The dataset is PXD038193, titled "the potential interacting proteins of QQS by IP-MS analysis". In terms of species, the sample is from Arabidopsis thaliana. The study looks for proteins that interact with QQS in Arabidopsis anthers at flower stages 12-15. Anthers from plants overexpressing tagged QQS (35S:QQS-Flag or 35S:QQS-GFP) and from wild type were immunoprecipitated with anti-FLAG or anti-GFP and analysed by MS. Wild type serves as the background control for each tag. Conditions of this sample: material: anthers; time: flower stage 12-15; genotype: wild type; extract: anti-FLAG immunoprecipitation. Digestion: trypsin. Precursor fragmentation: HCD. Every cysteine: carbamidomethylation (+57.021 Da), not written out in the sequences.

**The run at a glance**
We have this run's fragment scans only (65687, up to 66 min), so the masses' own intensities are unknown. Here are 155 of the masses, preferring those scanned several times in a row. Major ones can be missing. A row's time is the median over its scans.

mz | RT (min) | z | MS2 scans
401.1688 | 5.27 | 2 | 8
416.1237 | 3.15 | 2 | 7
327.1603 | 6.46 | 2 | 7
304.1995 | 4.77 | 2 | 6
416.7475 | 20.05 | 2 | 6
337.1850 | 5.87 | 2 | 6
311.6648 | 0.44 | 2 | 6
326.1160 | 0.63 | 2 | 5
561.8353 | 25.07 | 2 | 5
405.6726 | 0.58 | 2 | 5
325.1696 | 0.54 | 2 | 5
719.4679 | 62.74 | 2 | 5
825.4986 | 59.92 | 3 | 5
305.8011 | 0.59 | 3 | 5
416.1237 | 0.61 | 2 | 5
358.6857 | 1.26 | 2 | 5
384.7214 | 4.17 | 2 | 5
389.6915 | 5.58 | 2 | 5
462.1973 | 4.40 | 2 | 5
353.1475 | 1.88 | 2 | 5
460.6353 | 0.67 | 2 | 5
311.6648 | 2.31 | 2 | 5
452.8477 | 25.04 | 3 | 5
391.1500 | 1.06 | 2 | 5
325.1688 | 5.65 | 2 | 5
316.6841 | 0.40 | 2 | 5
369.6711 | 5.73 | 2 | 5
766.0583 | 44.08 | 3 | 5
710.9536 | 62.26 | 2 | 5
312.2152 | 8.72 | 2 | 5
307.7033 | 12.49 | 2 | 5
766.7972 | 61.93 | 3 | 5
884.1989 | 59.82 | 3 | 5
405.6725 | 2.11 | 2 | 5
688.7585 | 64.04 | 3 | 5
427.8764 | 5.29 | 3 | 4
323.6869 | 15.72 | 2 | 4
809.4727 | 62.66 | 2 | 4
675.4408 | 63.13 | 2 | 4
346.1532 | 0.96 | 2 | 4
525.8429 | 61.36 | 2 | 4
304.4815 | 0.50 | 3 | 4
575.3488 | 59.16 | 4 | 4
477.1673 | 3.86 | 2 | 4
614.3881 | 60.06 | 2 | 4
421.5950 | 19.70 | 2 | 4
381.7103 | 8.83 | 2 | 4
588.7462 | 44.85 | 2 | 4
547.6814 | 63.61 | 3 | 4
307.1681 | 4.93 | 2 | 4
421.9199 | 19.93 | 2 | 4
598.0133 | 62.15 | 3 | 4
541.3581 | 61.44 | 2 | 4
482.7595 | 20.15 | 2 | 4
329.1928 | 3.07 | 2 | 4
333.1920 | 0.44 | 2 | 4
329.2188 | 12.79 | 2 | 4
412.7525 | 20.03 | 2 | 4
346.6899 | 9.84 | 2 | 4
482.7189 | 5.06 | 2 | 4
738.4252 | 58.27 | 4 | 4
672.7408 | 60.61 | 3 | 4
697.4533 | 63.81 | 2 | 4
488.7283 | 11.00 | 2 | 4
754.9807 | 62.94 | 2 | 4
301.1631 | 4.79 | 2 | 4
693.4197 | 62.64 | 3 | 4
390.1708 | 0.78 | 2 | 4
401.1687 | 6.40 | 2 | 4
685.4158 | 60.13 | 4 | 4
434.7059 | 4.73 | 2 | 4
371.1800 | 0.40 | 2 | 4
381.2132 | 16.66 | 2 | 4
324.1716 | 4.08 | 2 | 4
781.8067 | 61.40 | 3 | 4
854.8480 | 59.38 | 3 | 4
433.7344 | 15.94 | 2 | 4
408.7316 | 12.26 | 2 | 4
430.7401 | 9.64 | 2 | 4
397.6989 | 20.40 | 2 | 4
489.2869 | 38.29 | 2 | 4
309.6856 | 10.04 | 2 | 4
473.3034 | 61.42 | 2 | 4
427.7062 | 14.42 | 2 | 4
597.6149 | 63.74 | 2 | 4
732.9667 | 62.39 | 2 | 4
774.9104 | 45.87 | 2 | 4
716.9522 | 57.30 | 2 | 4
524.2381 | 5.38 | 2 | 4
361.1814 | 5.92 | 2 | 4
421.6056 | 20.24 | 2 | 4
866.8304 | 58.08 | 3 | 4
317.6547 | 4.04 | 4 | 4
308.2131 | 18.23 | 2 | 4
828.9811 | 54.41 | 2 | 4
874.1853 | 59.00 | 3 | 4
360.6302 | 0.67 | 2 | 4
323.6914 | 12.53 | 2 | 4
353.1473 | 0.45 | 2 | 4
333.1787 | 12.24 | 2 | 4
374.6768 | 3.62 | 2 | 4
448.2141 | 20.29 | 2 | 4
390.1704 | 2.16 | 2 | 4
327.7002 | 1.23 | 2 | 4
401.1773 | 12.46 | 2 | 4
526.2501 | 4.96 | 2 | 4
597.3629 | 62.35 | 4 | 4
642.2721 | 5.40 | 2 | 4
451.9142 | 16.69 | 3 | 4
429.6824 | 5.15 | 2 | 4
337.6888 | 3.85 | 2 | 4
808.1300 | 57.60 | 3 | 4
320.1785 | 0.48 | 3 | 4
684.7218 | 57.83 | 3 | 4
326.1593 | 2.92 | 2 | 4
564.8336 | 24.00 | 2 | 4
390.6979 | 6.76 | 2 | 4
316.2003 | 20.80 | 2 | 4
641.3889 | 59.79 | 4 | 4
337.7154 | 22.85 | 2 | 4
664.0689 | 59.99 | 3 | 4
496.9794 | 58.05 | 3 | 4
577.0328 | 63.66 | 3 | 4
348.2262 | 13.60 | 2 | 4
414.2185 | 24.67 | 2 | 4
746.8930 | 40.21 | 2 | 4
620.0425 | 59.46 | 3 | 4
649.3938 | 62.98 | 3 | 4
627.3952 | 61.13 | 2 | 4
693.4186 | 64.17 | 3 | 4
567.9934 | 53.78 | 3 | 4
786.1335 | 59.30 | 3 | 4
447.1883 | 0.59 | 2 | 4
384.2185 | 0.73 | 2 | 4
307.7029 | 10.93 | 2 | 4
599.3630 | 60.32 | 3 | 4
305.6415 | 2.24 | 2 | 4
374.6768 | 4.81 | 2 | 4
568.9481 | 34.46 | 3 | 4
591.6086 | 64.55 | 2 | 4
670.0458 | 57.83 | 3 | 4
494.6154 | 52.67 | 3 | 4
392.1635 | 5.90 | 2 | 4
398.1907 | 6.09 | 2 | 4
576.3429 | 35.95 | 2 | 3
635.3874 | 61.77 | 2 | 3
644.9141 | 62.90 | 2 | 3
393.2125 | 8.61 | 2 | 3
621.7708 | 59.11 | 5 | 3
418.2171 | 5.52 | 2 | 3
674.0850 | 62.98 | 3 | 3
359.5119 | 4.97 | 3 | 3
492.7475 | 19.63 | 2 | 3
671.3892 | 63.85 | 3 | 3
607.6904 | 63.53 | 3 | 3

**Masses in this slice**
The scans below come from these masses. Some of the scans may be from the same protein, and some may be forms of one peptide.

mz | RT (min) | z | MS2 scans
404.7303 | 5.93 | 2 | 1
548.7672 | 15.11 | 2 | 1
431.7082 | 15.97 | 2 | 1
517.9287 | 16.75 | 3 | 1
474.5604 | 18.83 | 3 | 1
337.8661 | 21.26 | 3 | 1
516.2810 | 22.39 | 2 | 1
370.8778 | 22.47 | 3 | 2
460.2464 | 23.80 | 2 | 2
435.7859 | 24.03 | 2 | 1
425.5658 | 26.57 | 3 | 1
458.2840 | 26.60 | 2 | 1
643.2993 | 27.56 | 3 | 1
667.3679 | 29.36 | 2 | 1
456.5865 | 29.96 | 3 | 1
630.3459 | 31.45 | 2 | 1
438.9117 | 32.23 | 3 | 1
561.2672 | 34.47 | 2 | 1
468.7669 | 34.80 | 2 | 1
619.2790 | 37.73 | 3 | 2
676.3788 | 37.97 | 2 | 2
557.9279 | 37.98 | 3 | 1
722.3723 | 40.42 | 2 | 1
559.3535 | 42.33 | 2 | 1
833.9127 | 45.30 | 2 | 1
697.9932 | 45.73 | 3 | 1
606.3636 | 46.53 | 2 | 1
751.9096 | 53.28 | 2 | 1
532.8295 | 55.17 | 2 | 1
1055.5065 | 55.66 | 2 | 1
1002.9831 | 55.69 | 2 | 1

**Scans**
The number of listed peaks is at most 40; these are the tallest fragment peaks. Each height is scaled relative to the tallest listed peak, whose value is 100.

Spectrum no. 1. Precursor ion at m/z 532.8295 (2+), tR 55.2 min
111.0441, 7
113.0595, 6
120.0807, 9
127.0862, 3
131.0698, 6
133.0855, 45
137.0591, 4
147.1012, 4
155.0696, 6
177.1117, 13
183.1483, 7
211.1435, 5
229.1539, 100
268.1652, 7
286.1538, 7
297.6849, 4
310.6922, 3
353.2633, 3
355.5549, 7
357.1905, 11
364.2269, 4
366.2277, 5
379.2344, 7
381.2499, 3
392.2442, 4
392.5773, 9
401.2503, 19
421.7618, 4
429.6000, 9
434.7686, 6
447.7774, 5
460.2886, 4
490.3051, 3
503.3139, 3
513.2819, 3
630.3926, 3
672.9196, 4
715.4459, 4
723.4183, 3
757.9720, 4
Matched peaks: 229.1539 y2 +PL, 286.1538 b2 +VW, 357.1905 b3 +A, 513.2819 b5 +VG, 723.4183 b7 +PI, 211.1435 y2-H2O, 268.1652 internal GPI, 381.2499 internal GPII
Proposed sequence: VWAVGPIIPL
Certainty: about even, 50%
Alternative assignments: VWAVGPILPL, about even, 50%
The sequence fits with Ile and with Leu.
Protein: Flavonol 3-O-glucosyltransferase UGT89B1 (UGT89B1, Q9C9B0)

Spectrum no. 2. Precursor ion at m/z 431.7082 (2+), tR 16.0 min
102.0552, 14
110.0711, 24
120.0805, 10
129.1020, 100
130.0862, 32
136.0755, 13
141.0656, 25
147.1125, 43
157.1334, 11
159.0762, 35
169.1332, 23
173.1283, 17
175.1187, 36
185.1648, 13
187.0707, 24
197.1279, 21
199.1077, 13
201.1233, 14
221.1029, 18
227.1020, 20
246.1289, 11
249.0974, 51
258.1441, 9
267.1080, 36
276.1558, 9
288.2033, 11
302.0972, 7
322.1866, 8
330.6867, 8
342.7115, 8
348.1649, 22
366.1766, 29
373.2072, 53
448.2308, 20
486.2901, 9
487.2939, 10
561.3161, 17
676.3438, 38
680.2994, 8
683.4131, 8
Matched peaks: 175.1187 y1 +R, 288.2033 y2 +L, 448.2308 y3 +C, 561.3161 y4 +L, 676.3438 y5 +D, 187.0707 b2 +GE, 302.0972 b3 +D, 159.0762 a2, 102.0552 Imm-E
Proposed sequence: GEDLCLR
Certainty: almost certain, 98%
Protein: Iron-sulfur assembly protein IscA, chloroplastic (ISCA, Q9XIK3)

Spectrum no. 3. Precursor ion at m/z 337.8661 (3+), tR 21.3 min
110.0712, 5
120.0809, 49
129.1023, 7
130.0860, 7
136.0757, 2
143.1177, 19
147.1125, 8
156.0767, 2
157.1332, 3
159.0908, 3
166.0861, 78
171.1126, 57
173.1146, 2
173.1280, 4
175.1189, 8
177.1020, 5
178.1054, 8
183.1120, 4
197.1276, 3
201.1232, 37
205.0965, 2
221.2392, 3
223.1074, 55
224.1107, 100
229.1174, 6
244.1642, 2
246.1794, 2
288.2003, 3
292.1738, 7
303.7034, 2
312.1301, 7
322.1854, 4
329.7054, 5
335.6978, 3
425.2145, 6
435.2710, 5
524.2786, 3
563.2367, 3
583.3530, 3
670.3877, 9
Matched peaks: 147.1125 y1 +K, 246.1794 y2 +V, 583.3530 y5 +SHI, 670.3877 y6 +S, 335.6978 y6++, 229.1174 b2 +ID, 129.1023 y1-H2O, 130.0860 y1-NH3, 201.1232 a2, 110.0712 Imm-H
Proposed sequence: IDLSSHIVK
Certainty: highly likely, 90%
Protein: Dolichyl-diphosphooligosaccharide--protein glycosyltransferase subunit 1B (OST1B, Q9ZUA0)

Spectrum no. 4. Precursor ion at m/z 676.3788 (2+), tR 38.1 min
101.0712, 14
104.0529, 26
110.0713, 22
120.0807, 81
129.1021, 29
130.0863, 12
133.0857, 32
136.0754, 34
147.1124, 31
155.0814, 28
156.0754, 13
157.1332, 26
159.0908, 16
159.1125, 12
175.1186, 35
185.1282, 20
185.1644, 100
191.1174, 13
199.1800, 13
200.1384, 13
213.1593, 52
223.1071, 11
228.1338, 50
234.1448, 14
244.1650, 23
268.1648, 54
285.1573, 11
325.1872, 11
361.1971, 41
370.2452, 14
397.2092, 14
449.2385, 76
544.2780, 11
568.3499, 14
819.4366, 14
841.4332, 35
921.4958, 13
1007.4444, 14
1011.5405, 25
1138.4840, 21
Matched peaks: 147.1124 y1 +K, 841.4332 y9, 1011.5405 y11 +GL, 228.1338 b3 +GGI, 568.3499 b7, 129.1021 y1-H2O, 130.0863 y1-NH3, 200.1384 a3, 285.1573 internal GLGG, 104.0529 Imm-M, 110.0713 Imm-H
Proposed sequence: GGILGLGGVGHMGVK
Certainty: highly likely, 90%
Protein: Cinnamyl alcohol dehydrogenase 4 (CAD4, P48523) (or a close relative)

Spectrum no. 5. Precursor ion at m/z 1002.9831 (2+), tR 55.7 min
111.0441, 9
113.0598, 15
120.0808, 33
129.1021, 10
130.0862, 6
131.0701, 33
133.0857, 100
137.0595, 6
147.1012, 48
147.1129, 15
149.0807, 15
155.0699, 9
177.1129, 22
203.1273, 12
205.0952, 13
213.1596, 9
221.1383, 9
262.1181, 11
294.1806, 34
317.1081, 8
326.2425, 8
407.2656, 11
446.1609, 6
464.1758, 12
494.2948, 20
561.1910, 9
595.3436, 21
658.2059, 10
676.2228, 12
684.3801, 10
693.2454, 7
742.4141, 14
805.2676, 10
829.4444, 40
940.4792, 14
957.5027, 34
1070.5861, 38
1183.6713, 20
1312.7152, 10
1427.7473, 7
Matched peaks: 147.1129 y1 +K, 294.1806 y2 +F, 407.2656 y3 +L, 494.2948 y4 +S, 595.3436 y5 +T, 742.4141 y6 +F, 829.4444 y7 +S, 957.5027 y8 +Q, 1070.5861 y9 +L, 1183.6713 y10 +L, 1312.7152 y11 +E, 1427.7473 y12 +D, 205.0952 b2 +FG, 262.1181 b3 +G, 464.1758 b5 +SD, 693.2454 b7 +ND, 129.1021 y1-H2O, 130.0862 y1-NH3, 940.4792 y8-NH3, 446.1609 b5-H2O, 561.1910 b6-NH3, 676.2228 b7-NH3, 805.2676 b8-NH3, 317.1081 internal SDN, 120.0808 Imm-F
Proposed sequence: FGGSDNDELLQSFTSLFK
Certainty: almost certain, 99%
Protein: Fatty-acid-binding protein 1 (FAP1, Q9M1X2)

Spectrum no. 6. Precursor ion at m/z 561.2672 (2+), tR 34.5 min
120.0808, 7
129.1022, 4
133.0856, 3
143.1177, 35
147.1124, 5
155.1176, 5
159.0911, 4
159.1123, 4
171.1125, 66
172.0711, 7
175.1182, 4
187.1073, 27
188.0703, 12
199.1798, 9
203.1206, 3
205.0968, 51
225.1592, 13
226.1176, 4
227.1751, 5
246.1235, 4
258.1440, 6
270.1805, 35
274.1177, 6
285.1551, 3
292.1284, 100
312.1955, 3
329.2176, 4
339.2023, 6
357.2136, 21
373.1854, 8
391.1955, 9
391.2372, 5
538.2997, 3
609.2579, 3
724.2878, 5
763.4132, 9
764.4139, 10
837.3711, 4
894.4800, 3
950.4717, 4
Matched peaks: 175.1182 y1 +R, 609.2579 y5, 724.2878 y6 +D, 837.3711 y7 +L, 172.0711 b2 +GN, 285.1551 b3 +I, 120.0808 Imm-F
Proposed sequence: GNILDGFDDR
Certainty: highly likely, 90%
Protein: Flavonol 3-O-glucosyltransferase UGT89B1 (UGT89B1, Q9C9B0)

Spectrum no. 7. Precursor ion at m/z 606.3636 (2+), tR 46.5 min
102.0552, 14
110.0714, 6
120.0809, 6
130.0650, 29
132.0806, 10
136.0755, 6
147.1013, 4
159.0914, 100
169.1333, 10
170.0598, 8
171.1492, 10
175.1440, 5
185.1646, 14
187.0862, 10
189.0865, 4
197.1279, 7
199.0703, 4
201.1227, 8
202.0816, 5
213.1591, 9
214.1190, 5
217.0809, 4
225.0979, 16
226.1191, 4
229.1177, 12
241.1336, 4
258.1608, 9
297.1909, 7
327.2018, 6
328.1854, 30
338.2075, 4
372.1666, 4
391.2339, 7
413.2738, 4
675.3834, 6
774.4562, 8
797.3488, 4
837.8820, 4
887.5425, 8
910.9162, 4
Matched peaks: 391.2339 y3 +PFK, 675.3834 y6 +AVN, 774.4562 y7 +V, 887.5425 y8 +L, 226.1191 b3 +AGP, 120.0809 Imm-F
Proposed sequence: AGPVLVAVNPFK
Certainty: highly likely, 90%
Protein: Myosin-1 (VIII-1, Q9LHE9) (or a close relative)

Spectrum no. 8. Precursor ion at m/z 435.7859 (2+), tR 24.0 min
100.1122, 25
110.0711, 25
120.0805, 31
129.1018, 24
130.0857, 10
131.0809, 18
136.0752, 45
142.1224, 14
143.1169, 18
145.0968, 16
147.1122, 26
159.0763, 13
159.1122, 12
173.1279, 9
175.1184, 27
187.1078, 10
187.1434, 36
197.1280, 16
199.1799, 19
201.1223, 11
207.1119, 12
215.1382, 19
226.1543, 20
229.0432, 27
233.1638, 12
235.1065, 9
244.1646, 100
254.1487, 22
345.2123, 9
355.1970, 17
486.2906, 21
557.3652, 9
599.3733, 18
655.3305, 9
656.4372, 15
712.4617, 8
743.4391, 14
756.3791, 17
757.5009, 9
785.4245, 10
Matched peaks: 147.1122 y1 +K, 244.1646 y2 +P, 345.2123 y3 +T, 557.3652 y5 +LV, 656.4372 y6 +V, 215.1382 b2 +IT, 129.1018 y1-H2O, 130.0857 y1-NH3, 226.1543 y2-H2O, 197.1280 b2-H2O, 187.1434 a2
Proposed sequence: ITVLVTPK
Certainty: almost certain, 99%
Protein: Flavonol 3-O-glucosyltransferase UGT89B1 (UGT89B1, Q9C9B0)

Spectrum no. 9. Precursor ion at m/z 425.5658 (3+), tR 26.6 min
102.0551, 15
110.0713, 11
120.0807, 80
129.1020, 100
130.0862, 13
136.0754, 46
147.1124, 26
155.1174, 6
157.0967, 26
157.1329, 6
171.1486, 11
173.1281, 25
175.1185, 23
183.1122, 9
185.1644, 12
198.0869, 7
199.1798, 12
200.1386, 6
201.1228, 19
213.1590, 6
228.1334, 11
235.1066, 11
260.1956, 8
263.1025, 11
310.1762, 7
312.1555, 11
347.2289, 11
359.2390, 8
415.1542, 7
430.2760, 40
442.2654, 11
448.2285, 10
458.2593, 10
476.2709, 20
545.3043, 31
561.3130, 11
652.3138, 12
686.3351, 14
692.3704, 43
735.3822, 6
Matched peaks: 147.1124 y1 +K, 260.1956 y2 +L, 347.2289 y3 +S, 476.2709 y4 +E, 442.2654 b4, 686.3351 b6 +ED, 129.1020 y1-H2O, 130.0862 y1-NH3, 458.2593 y4-H2O, 102.0551 Imm-E
Proposed sequence: KELAEDIESLK
Certainty: almost certain, 98%
Protein: Protein CURVATURE THYLAKOID 1A, chloroplastic (CURT1A, O04616)

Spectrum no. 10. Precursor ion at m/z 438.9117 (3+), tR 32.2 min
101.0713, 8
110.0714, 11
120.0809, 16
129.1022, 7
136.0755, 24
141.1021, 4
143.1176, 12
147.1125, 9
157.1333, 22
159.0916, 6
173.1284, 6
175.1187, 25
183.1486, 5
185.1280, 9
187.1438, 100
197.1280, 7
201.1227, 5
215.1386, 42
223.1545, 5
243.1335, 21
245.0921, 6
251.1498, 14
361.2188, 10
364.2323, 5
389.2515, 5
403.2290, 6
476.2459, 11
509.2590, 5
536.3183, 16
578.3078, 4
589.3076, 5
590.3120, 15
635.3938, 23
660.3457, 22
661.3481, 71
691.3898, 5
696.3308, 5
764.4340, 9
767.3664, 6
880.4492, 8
Matched peaks: 175.1187 y1 +R, 361.2188 y3 +SV, 476.2459 y4 +D, 696.3308 y6 +GY, 767.3664 y7 +A, 880.4492 y8 +L, 509.2590 y9++ +H, 185.1280 b2 +AL, 157.1333 a2, 364.2323 internal LLH, 110.0714 Imm-H, 136.0755 Imm-Y
Proposed sequence: ALLHLAGYDSVR
Certainty: almost certain, 99%
Protein: Transketolase-2, chloroplastic (TKL-2, F4IW47)

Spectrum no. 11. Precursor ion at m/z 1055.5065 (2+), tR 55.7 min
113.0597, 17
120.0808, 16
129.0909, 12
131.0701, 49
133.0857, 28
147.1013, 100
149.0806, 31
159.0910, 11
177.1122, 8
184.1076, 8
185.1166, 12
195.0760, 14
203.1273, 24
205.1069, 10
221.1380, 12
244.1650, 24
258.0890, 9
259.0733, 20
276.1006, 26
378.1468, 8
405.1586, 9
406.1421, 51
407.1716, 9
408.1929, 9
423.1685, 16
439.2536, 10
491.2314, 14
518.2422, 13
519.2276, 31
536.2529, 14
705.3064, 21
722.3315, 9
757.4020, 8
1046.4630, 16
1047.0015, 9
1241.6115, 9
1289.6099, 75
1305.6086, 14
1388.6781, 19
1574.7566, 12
Matched peaks: 244.1650 y2 +PK, 1289.6099 y11, 1388.6781 y12 +V, 1574.7566 y13 +W, 276.1006 b2 +QM(+15.99), 423.1685 b3 +F, 536.2529 b4 +L, 722.3315 b5 +W, 258.0890 b2-H2O, 259.0733 b2-NH3, 405.1586 b3-H2O, 406.1421 b3-NH3, 518.2422 b4-H2O, 519.2276 b4-NH3, 705.3064 b5-NH3, 757.4020 b6-CH4SO, 408.1929 internal M(+15.99)FL, 439.2536 internal PIVE, 120.0808 Imm-F, 159.0910 Imm-W
Proposed sequence: QM(+15.99)FLWVPIVEMSMEEPK
Certainty: highly likely, 90%
Protein: T19F6.7 protein (T19F6.7, O22978)

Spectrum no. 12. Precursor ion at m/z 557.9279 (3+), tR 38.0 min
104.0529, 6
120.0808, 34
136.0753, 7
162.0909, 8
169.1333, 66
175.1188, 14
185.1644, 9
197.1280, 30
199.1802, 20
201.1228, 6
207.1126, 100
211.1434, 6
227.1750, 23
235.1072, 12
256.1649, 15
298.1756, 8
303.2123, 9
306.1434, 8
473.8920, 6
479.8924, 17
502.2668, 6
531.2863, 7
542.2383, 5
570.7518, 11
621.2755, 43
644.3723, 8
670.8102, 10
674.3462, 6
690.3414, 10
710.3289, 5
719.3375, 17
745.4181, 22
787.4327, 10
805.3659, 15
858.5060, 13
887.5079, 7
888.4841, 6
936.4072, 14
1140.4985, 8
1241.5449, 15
Matched peaks: 175.1188 y1 +R, 303.2123 y2 +K, 690.3414 y5 +EEE, 805.3659 y6 +D, 936.4072 y7 +M, 542.2383 y8++ +F, 1140.4985 y9 +G, 570.7518 y9++, 1241.5449 y10 +T, 621.2755 y10++, 670.8102 y11++ +V, 719.3375 y12++ +P, 479.8924 y12+++, 235.1072 b2 +SF, 710.3289 y12-H2O++, 207.1126 a2, 169.1333 internal PV-CO, 197.1280 internal PV, 201.1228 internal VT, 298.1756 internal PVT, 306.1434 internal TGF, 502.2668 internal PVTGF, 104.0529 Imm-M, 120.0808 Imm-F
Proposed sequence: SFPVTGFMDEEEKR
Certainty: almost certain, 99%
Protein: T19F6.7 protein (T19F6.7, O22978)

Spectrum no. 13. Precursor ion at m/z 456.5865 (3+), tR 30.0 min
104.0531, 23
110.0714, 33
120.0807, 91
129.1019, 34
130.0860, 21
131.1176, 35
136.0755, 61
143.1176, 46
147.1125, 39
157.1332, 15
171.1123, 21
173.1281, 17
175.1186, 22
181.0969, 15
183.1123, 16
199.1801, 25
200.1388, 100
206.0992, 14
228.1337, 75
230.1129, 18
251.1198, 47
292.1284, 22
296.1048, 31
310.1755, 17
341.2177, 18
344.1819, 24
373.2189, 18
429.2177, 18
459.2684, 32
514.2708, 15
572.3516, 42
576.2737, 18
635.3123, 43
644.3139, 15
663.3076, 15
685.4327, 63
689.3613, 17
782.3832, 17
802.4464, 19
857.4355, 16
Relative to scan 4, this peptide measures about 15.99 Da heavier. Recurring here: that scan's b3 and y1. Shifted by that mass: that scan's y9 to 857.4355.
Matched peaks: 147.1125 y1 +K, 644.3139 y6, 857.4355 y9 +GGV, 429.2177 y9++, 514.2708 y11++ +GL, 228.1337 b3 +GGI, 341.2177 b4 +L, 129.1019 y1-H2O, 130.0860 y1-NH3, 200.1388 a3, 104.0531 Imm-M, 110.0714 Imm-H
Proposed sequence: GGILGLGGVGHM(+15.99)GVK
Certainty: highly likely, 90%
Protein: Cinnamyl alcohol dehydrogenase 4 (CAD4, P48523) (or a close relative)

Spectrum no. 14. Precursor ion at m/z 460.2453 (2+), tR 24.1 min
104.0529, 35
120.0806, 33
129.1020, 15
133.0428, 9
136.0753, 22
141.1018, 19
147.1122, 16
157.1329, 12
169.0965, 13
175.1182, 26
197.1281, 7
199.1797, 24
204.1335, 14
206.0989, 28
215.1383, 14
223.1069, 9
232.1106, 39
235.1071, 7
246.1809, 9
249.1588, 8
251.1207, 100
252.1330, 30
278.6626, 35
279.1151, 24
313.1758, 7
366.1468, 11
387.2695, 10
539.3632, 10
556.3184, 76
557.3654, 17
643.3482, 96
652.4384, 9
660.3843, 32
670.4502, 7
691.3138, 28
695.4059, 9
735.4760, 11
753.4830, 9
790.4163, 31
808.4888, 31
Matched peaks: 175.1182 y1 +R, 387.2695 y3 +LV, 660.3843 y5 +CI, 643.3482 y5-NH3, 133.0428 a1, 232.1106 a2
Proposed sequence: CVCILVR
Certainty: highly likely, 90%
Protein: Non-specific lipid transfer protein GPI-anchored 6 (LTPG6, F4I082)

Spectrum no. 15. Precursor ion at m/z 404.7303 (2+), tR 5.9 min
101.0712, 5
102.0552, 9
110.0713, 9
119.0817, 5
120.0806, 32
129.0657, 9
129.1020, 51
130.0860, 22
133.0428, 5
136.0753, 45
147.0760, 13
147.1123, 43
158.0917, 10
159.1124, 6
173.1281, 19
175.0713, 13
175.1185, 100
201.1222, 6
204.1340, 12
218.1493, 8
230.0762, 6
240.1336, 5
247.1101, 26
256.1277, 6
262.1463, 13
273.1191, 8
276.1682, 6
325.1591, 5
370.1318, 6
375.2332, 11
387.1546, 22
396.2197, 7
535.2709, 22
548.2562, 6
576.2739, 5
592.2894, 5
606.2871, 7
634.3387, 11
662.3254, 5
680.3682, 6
Matched peaks: 147.1123 y1 +K, 204.1340 y2 +G, 680.3682 y6, 276.1682 b2 +KF, 129.1020 y1-H2O, 130.0860 y1-NH3, 396.2197 prec-NH3++, 120.0806 Imm-F
Proposed sequence: KFIDTGK
Certainty: more likely than not, 80%
Alternative assignments: KFGESLK, less likely, 10%
More than one peptide fits the precursor and some of the fragments.
Protein: Alpha-dioxygenase 1 (DOX1, Q9SGH6), if the peptide is right

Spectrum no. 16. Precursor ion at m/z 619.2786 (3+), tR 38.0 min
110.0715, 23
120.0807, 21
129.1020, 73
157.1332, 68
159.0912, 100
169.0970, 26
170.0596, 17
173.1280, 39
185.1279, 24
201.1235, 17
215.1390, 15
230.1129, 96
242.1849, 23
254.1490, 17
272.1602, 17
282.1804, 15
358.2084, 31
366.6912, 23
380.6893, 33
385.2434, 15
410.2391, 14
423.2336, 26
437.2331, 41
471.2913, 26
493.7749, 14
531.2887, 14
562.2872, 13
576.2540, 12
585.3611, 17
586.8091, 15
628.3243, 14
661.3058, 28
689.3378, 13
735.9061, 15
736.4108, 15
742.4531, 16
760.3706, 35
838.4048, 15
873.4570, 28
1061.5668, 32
Matched peaks: 562.2872 y5, 838.4048 y7 +FE, 110.0715 Imm-H, 120.0807 Imm-F
Proposed sequence: QDTPYEHFFEATNTR
Certainty: about even, 60%
Protein: T19F6.7 protein (T19F6.7, O22978), if the peptide is right

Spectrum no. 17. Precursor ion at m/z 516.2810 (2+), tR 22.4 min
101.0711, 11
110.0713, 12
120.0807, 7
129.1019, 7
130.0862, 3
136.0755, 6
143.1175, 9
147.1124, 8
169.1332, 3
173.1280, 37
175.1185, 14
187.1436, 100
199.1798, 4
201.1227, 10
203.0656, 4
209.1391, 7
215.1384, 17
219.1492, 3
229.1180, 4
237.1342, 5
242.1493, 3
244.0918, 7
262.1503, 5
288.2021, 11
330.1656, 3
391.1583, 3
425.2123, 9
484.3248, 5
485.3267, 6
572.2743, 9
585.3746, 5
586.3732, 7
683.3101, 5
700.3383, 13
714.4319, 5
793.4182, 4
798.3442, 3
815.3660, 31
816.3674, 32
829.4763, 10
Matched peaks: 147.1124 y1 +K, 129.1019 y1-H2O, 130.0862 y1-NH3
Proposed sequence: VSCLTNPLK
Certainty: about even, 60%
Protein: Metallo-beta-lactamase domain-containing protein (AN1_LOCUS12735, A0A654F6W7), if the peptide is right
Probable co-eluting peptide: TLDQFYSR/2 at m/z 515.25, with 175.1185 y1, 215.1384 b2, 262.1503 y2, 330.1656 b3, 425.2123 y3, 700.3383 y5, 815.3660 y6

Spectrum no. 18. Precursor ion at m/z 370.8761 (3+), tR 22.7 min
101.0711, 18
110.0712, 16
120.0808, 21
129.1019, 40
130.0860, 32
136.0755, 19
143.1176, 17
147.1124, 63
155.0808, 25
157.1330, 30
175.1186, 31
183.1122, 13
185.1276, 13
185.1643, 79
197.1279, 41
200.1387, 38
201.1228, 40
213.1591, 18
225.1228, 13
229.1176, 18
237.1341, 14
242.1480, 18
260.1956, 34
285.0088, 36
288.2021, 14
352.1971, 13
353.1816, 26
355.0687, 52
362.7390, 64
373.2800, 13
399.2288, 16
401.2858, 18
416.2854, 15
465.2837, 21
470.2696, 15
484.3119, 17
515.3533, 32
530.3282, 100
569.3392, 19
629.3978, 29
Matched peaks: 147.1124 y1 +K, 470.2696 y4 +HVS, 569.3392 y5 +V, 399.2288 y7++ +DI, 129.1019 y1-H2O, 130.0860 y1-NH3, 110.0712 Imm-H
Proposed sequence: EALDIVHVSK
Certainty: highly likely, 90%
Protein: Myosin-1 (VIII-1, Q9LHE9) (or a close relative)

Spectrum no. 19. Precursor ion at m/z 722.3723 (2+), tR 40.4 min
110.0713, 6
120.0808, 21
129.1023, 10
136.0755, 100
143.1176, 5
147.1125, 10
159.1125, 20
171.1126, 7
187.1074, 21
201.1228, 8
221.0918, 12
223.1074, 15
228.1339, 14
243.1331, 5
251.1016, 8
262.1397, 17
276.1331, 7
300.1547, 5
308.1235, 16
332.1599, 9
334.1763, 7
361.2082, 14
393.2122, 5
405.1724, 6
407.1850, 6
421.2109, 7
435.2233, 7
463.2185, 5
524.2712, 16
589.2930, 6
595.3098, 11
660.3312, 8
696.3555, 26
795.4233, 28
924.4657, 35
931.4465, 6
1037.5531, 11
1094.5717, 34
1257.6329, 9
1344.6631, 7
Matched peaks: 147.1125 y1 +K, 262.1397 y2 +D, 361.2082 y3 +V, 524.2712 y4 +Y, 595.3098 y5 +A, 696.3555 y6 +T, 795.4233 y7 +V, 924.4657 y8 +E, 1037.5531 y9 +L, 1094.5717 y10 +G, 1257.6329 y11 +Y, 1344.6631 y12 +S, 187.1074 b2 +VS, 129.1023 y1-H2O, 332.1599 b3-H2O, 159.1125 a2, 143.1176 internal GL-CO, 171.1126 internal GL, 201.1228 internal VT, 221.0918 internal YG, 223.1074 internal SY-CO, 243.1331 internal LE, 251.1016 internal SY, 300.1547 internal GLE, 308.1235 internal SYG, 334.1763 internal YGL, 421.2109 internal SYGL, 435.2233 internal VTAY, 463.2185 internal YGLE, 136.0755 Imm-Y
Proposed sequence: VSYGLEVTAYVDK
Certainty: almost certain, 99%
Protein: T19F6.7 protein (T19F6.7, O22978)

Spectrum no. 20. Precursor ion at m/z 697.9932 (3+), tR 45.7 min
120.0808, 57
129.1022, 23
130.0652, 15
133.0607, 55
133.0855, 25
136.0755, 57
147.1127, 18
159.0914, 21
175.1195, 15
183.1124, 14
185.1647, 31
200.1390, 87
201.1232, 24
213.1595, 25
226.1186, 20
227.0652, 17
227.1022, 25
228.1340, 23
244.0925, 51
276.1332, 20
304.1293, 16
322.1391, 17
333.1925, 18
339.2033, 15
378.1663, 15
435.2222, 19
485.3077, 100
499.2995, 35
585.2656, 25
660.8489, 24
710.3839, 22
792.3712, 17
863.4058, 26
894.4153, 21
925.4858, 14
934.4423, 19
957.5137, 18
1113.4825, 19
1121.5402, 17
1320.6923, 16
Matched peaks: 147.1127 y1 +K, 1113.4825 y9, 228.1340 b2 +NI, 129.1022 y1-H2O, 863.4058 b8-NH3, 200.1390 a2, 276.1332 internal AFG, 378.1663 internal DVY, 120.0808 Imm-F, 136.0755 Imm-Y
Proposed sequence: NIDVYAFGVYADCDDVKK
Certainty: about even, 60%
Protein: Fatty-acid-binding protein 1 (FAP1, Q9M1X2), if the peptide is right

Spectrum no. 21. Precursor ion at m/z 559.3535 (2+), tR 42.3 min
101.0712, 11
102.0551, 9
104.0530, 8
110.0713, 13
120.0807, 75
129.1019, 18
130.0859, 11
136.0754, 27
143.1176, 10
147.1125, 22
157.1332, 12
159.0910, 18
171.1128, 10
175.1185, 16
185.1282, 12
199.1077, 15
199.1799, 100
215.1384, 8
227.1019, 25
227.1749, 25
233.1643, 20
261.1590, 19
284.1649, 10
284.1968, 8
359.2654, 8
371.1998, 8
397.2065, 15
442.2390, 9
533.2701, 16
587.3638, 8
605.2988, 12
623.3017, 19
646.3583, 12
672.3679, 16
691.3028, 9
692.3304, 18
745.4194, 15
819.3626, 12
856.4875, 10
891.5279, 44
Matched peaks: 147.1125 y1 +K, 359.2654 y3 +IV, 891.5279 y8, 227.1749 b2 +II, 284.1968 b3 +G, 646.3583 b6 +AQY, 129.1019 y1-H2O, 130.0859 y1-NH3, 199.1799 a2, 101.0712 Imm-Q, 136.0754 Imm-Y
Proposed sequence: IIGAQYLIVK
Certainty: almost certain, 99%
Protein: Translocase of chloroplast 33, chloroplastic (TOC33, O23680)

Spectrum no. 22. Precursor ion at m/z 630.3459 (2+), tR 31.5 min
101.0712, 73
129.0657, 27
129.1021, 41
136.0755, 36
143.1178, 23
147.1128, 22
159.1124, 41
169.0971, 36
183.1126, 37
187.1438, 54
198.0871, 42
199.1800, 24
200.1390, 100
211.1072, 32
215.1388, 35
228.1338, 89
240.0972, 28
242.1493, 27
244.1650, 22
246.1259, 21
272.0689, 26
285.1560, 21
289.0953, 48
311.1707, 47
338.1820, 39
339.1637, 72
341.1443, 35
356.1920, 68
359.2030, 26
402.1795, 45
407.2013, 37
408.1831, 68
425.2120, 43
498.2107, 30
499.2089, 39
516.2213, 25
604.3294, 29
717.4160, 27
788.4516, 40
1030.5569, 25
Matched peaks: 147.1128 y1 +K, 604.3294 y6, 717.4160 y7 +L, 788.4516 y8 +A, 129.1021 y1-H2O, 240.0972 b2-H2O, 341.1443 b3-H2O, 101.0712 Imm-Q
Proposed sequence: EQTLALASGLEK
Certainty: highly likely, 90%
Protein: Flavonol 3-O-glucosyltransferase UGT89B1 (UGT89B1, Q9C9B0)

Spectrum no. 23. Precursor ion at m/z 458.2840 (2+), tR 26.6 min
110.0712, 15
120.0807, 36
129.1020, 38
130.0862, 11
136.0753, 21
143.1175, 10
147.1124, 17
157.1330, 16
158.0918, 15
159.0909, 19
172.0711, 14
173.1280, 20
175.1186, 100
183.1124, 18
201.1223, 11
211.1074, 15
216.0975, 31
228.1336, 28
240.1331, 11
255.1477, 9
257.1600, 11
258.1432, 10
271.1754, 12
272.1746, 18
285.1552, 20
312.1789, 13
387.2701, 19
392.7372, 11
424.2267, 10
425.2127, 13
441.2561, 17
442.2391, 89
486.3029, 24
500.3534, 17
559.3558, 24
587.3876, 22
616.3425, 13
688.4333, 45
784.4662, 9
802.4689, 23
Matched peaks: 175.1186 y1 +R, 387.2701 y3 +LV, 500.3534 y4 +I, 587.3876 y5 +S, 688.4333 y6 +T, 802.4689 y7 +N, 228.1336 b2 +LN, 158.0918 y1-NH3, 257.1600 y2-NH3, 784.4662 y7-H2O, 392.7372 y7-H2O++, 211.1074 b2-NH3
Proposed sequence: LNTSILVR
Certainty: almost certain, 99%
Protein: Metallo-beta-lactamase domain-containing protein (AN1_LOCUS12735, A0A654F6W7)

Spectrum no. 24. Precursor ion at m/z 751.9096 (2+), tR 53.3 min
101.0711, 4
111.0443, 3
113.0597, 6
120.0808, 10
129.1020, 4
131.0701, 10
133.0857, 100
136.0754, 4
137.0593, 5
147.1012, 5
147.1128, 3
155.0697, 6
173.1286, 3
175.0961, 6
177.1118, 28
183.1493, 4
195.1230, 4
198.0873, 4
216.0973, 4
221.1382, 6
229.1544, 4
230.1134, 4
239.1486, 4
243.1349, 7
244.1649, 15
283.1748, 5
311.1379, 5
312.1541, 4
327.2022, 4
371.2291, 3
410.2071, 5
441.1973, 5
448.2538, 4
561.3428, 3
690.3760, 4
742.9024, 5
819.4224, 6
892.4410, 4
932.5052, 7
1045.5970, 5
Matched peaks: 147.1128 y1 +K, 244.1649 y2 +P, 448.2538 y4 +GF, 561.3428 y5 +L, 690.3760 y6 +E, 819.4224 y7 +E, 932.5052 y8 +L, 1045.5970 y9 +L, 216.0973 b2 +QS, 129.1020 y1-H2O, 198.0873 b2-H2O, 312.1541 b3-NH3, 441.1973 b4-NH3, 101.0711 a1, 742.9024 prec-H2O++, 120.0808 Imm-F
Proposed sequence: QSLELLEELGFPK
Certainty: almost certain, 99%
Protein: T19F6.7 protein (T19F6.7, O22978)

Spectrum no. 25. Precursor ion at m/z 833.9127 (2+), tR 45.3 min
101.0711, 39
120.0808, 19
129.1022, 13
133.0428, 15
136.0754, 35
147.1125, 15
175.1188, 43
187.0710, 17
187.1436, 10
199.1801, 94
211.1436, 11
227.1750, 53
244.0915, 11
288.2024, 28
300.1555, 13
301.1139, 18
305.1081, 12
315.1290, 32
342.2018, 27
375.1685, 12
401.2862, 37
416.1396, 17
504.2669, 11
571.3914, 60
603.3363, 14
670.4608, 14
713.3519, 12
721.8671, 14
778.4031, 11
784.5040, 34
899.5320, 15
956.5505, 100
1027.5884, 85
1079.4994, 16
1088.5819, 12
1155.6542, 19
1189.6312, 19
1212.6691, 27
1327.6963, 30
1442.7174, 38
Matched peaks: 147.1125 y1 +K, 504.2669 y4 +DEL, 603.3363 y5 +V, 1088.5819 y10, 1189.6312 y11 +T, 187.0710 b2 +AD, 315.1290 b3 +Q, 129.1022 y1-H2O, 101.0711 Imm-Q, 136.0754 Imm-Y
Proposed sequence: ADQYTDASLVVDELK
Certainty: highly likely, 90%
Protein: Flavonol 3-O-glucosyltransferase UGT89B1 (UGT89B1, Q9C9B0)

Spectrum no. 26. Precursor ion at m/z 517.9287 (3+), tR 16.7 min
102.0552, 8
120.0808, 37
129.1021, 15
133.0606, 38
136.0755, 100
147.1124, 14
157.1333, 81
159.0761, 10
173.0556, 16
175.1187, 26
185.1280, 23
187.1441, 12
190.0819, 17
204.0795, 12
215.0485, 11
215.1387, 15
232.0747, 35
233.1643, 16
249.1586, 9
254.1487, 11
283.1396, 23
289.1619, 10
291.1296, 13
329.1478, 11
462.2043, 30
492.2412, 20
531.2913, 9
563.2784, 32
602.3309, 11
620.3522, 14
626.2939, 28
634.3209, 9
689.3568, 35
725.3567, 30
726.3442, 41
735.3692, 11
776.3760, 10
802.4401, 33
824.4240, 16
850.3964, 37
Matched peaks: 175.1187 y1 +R, 492.2412 y4 +STE, 563.2784 y5 +A, 726.3442 y6 +Y, 626.2939 b6, 725.3567 b7 +V, 824.4240 b8 +V, 102.0552 Imm-E, 136.0755 Imm-Y
Proposed sequence: RPGDAEVVYASTER at M+2
Certainty: highly likely, 90%
Protein: UDP-glucose 4-epimerase 5 (UGE5, Q9SN58)

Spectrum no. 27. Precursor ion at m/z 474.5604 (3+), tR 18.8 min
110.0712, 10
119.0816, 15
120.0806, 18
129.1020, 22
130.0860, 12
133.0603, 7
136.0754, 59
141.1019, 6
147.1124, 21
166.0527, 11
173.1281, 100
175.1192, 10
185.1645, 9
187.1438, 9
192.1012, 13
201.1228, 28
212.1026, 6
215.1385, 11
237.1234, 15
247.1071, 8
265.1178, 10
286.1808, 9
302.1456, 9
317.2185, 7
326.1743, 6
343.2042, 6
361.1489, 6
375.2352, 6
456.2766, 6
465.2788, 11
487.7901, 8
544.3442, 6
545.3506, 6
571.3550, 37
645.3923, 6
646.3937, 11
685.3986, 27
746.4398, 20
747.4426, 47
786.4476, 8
Matched peaks: 147.1124 y1 +K, 129.1020 y1-H2O, 130.0860 y1-NH3, 286.1808 y3-NH3, 110.0712 Imm-H, 120.0806 Imm-F
Proposed sequence: TCCFVNHVTGVK
Certainty: about even, 55%
Protein: Diaminopimelate decarboxylase 1, chloroplastic (LYSA1, Q949X7) (or a close relative), if the peptide is right

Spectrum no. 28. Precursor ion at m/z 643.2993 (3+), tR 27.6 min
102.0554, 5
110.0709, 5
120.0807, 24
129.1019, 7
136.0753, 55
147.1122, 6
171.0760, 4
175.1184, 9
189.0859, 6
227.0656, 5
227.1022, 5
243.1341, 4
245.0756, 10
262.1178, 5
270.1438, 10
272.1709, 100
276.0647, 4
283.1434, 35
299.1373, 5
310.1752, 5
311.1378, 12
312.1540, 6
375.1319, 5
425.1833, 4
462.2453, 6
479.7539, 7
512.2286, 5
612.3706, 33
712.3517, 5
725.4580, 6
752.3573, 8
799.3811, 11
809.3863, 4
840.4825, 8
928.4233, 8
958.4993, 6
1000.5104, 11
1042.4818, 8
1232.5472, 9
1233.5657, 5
Matched peaks: 175.1184 y1 +R, 272.1709 y2 +P, 1042.4818 y10, 752.3573 y15++, 809.3863 y16++ +N, 311.1378 b2 +YF, 425.1833 b3 +N, 1232.5472 y12-H2O, 1233.5657 y12-NH3, 283.1434 a2, 227.0656 internal ED-H2O, 245.0756 internal ED, 262.1178 internal FN, 462.2453 internal PVGAH, 102.0554 Imm-E, 110.0709 Imm-H, 120.0807 Imm-F, 136.0753 Imm-Y
Proposed sequence: YFNPVGAHPSGDIGEDPR
Certainty: highly likely, 90%
Protein: UDP-glucose 4-epimerase 5 (UGE5, Q9SN58)

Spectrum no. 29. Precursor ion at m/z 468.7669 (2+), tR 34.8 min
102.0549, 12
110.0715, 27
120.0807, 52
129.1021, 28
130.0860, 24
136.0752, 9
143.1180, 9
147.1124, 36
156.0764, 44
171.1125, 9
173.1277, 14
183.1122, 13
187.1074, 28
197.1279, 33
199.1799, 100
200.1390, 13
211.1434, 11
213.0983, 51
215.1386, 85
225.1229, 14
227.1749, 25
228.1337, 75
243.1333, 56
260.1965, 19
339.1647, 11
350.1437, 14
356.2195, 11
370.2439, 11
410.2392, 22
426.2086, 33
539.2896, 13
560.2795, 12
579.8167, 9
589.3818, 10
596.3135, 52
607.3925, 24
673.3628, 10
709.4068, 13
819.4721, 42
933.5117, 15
Against scan 4, this peptide measures about 415.22 Da lighter. The peaks in common include scan 4's b3. Shifted by that mass: scan 4's y9 to 426.2086 (y5 here), y11 to 596.3135 (y7 here).
Matched peaks: 156.0764 y1 +H, 213.0983 y2 +G, 426.2086 y5 +GGV, 539.2896 y6 +L, 596.3135 y7 +G, 228.1337 b3 +GGI, 200.1390 a3, 110.0715 Imm-H
Proposed sequence: GGILGLGGVGH
Certainty: almost certain, 99%
Protein: Cinnamyl alcohol dehydrogenase 4 (CAD4, P48523) (or a close relative)

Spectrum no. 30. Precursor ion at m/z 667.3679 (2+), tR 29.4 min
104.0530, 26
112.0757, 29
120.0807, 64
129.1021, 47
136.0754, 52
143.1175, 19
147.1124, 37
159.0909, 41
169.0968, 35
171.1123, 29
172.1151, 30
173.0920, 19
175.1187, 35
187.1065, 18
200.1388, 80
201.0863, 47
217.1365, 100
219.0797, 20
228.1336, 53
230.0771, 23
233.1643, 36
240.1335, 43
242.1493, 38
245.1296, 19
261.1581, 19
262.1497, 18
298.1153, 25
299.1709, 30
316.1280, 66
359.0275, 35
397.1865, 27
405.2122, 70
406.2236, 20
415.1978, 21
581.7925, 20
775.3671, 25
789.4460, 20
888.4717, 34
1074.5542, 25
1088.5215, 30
Matched peaks: 147.1124 y1 +K, 789.4460 y8, 228.1336 b2 +NL, 299.1709 b3 +A, 129.1021 y1-H2O, 187.1065 y2-NH3, 200.1388 a2, 104.0530 Imm-M
Proposed sequence: NLAM(+15.99)VQALATTGK
Certainty: highly likely, 90%
Protein: Dolichyl-diphosphooligosaccharide--protein glycosyltransferase subunit 1B (OST1B, Q9ZUA0)

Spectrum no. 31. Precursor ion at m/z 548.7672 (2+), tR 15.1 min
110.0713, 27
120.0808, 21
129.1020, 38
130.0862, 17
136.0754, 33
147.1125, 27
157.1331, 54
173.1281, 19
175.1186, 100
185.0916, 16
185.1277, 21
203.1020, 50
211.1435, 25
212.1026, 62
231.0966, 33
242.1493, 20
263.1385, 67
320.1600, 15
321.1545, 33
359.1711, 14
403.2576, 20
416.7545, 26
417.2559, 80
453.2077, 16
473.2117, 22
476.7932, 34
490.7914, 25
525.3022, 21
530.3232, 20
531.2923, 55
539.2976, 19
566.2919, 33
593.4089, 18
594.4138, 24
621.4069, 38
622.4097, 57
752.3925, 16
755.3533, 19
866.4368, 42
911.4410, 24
Matched peaks: 175.1186 y1 +R, 453.2077 y3 +YD, 566.2919 y4 +L, 752.3925 y6 +SV, 866.4368 y7 +N, 231.0966 b2 +TE, 203.1020 a2, 136.0754 Imm-Y
Proposed sequence: TENSVLYDR
Certainty: almost certain, 99%
Protein: Adenylate kinase isoenzyme 6 homolog (AAK6, Q9FJI1)

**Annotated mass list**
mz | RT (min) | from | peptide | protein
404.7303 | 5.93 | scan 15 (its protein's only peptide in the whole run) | KFIDTGK (uncertain) | DOX1, if the peptide is right (rests on one peptide)
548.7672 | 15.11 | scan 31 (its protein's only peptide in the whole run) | TENSVLYDR | AAK6 (rests on one peptide)
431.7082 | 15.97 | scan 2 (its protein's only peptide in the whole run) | GEDLCLR | ISCA (rests on one peptide)
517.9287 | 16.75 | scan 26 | RPGDAEVVYASTER at M+2 | UGE5
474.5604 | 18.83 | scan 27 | TCCFVNHVTGVK (uncertain) | LYSA1 (or a close relative), if the peptide is right
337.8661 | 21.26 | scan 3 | IDLSSHIVK | OST1B
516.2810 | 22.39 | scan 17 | VSCLTNPLK (uncertain) | Metallo-beta-lactamase domain-containing protein (A0A654F6W7), if the peptide is right
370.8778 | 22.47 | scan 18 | EALDIVHVSK | VIII-1 (or a close relative)
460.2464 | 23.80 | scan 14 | CVCILVR | LTPG6
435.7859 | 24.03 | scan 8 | ITVLVTPK | UGT89B1
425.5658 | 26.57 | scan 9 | KELAEDIESLK | CURT1A
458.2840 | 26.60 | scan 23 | LNTSILVR | Metallo-beta-lactamase domain-containing protein (A0A654F6W7)
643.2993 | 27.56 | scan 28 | YFNPVGAHPSGDIGEDPR | UGE5
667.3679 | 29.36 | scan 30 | NLAM(+15.99)VQALATTGK | OST1B
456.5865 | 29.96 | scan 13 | GGILGLGGVGHM(+15.99)GVK | CAD4 (or a close relative)
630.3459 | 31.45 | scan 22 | EQTLALASGLEK | UGT89B1
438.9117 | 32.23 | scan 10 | ALLHLAGYDSVR | TKL-2
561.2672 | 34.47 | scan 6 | GNILDGFDDR | UGT89B1
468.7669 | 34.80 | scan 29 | GGILGLGGVGH | CAD4 (or a close relative)
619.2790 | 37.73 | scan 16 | QDTPYEHFFEATNTR (uncertain) | T19F6.7, if the peptide is right
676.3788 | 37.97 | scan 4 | GGILGLGGVGHMGVK | CAD4 (or a close relative)
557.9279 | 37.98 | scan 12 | SFPVTGFMDEEEKR | T19F6.7
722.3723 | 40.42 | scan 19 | VSYGLEVTAYVDK | T19F6.7
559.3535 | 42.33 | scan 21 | IIGAQYLIVK | TOC33
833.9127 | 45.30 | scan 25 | ADQYTDASLVVDELK | UGT89B1
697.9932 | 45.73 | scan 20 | NIDVYAFGVYADCDDVKK (uncertain) | FAP1, if the peptide is right
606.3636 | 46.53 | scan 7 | AGPVLVAVNPFK | VIII-1 (or a close relative)
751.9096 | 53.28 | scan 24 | QSLELLEELGFPK | T19F6.7
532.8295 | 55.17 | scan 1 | VWAVGPIIPL (I or L uncertain) | UGT89B1
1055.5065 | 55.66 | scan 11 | QM(+15.99)FLWVPIVEMSMEEPK | T19F6.7
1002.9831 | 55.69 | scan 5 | FGGSDNDELLQSFTSLFK | FAP1

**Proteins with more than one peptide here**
- Scans 1, 6, 8, 22 and 25: 5 peptides of Flavonol 3-O-glucosyltransferase UGT89B1 (UGT89B1, Q9C9B0). These scans cover residues 46-53, 245-254, 296-307, 327-336 and 388-402 of its 473 residues.
- Scans 3 and 30: 2 peptides of Dolichyl-diphosphooligosaccharide--protein glycosyltransferase subunit 1B (OST1B, Q9ZUA0). These scans cover residues 36-44 and 73-85 of its 464 residues.
- Scans 4, 13 and 29: 2 peptides of Cinnamyl alcohol dehydrogenase 4 (CAD4, P48523). These scans cover residues 185-199 of its 365 residues. Each could also come from a close relative.
- Scans 7 and 18: 2 peptides of Myosin-1 (VIII-1, Q9LHE9). These scans cover residues 198-209 and 400-409 of its 1166 residues. Each could also come from a close relative.
- Scans 11, 12, 19 and 24: 4 peptides of T19F6.7 protein (T19F6.7, O22978). These scans cover residues 28-40, 79-91, 104-120 and 135-148 of its 157 residues. Scan 16 may belong here too.
- Scans 26 and 28: 2 peptides of UDP-glucose 4-epimerase 5 (UGE5, Q9SN58). These scans cover residues 182-199 and 298-311 of its 351 residues.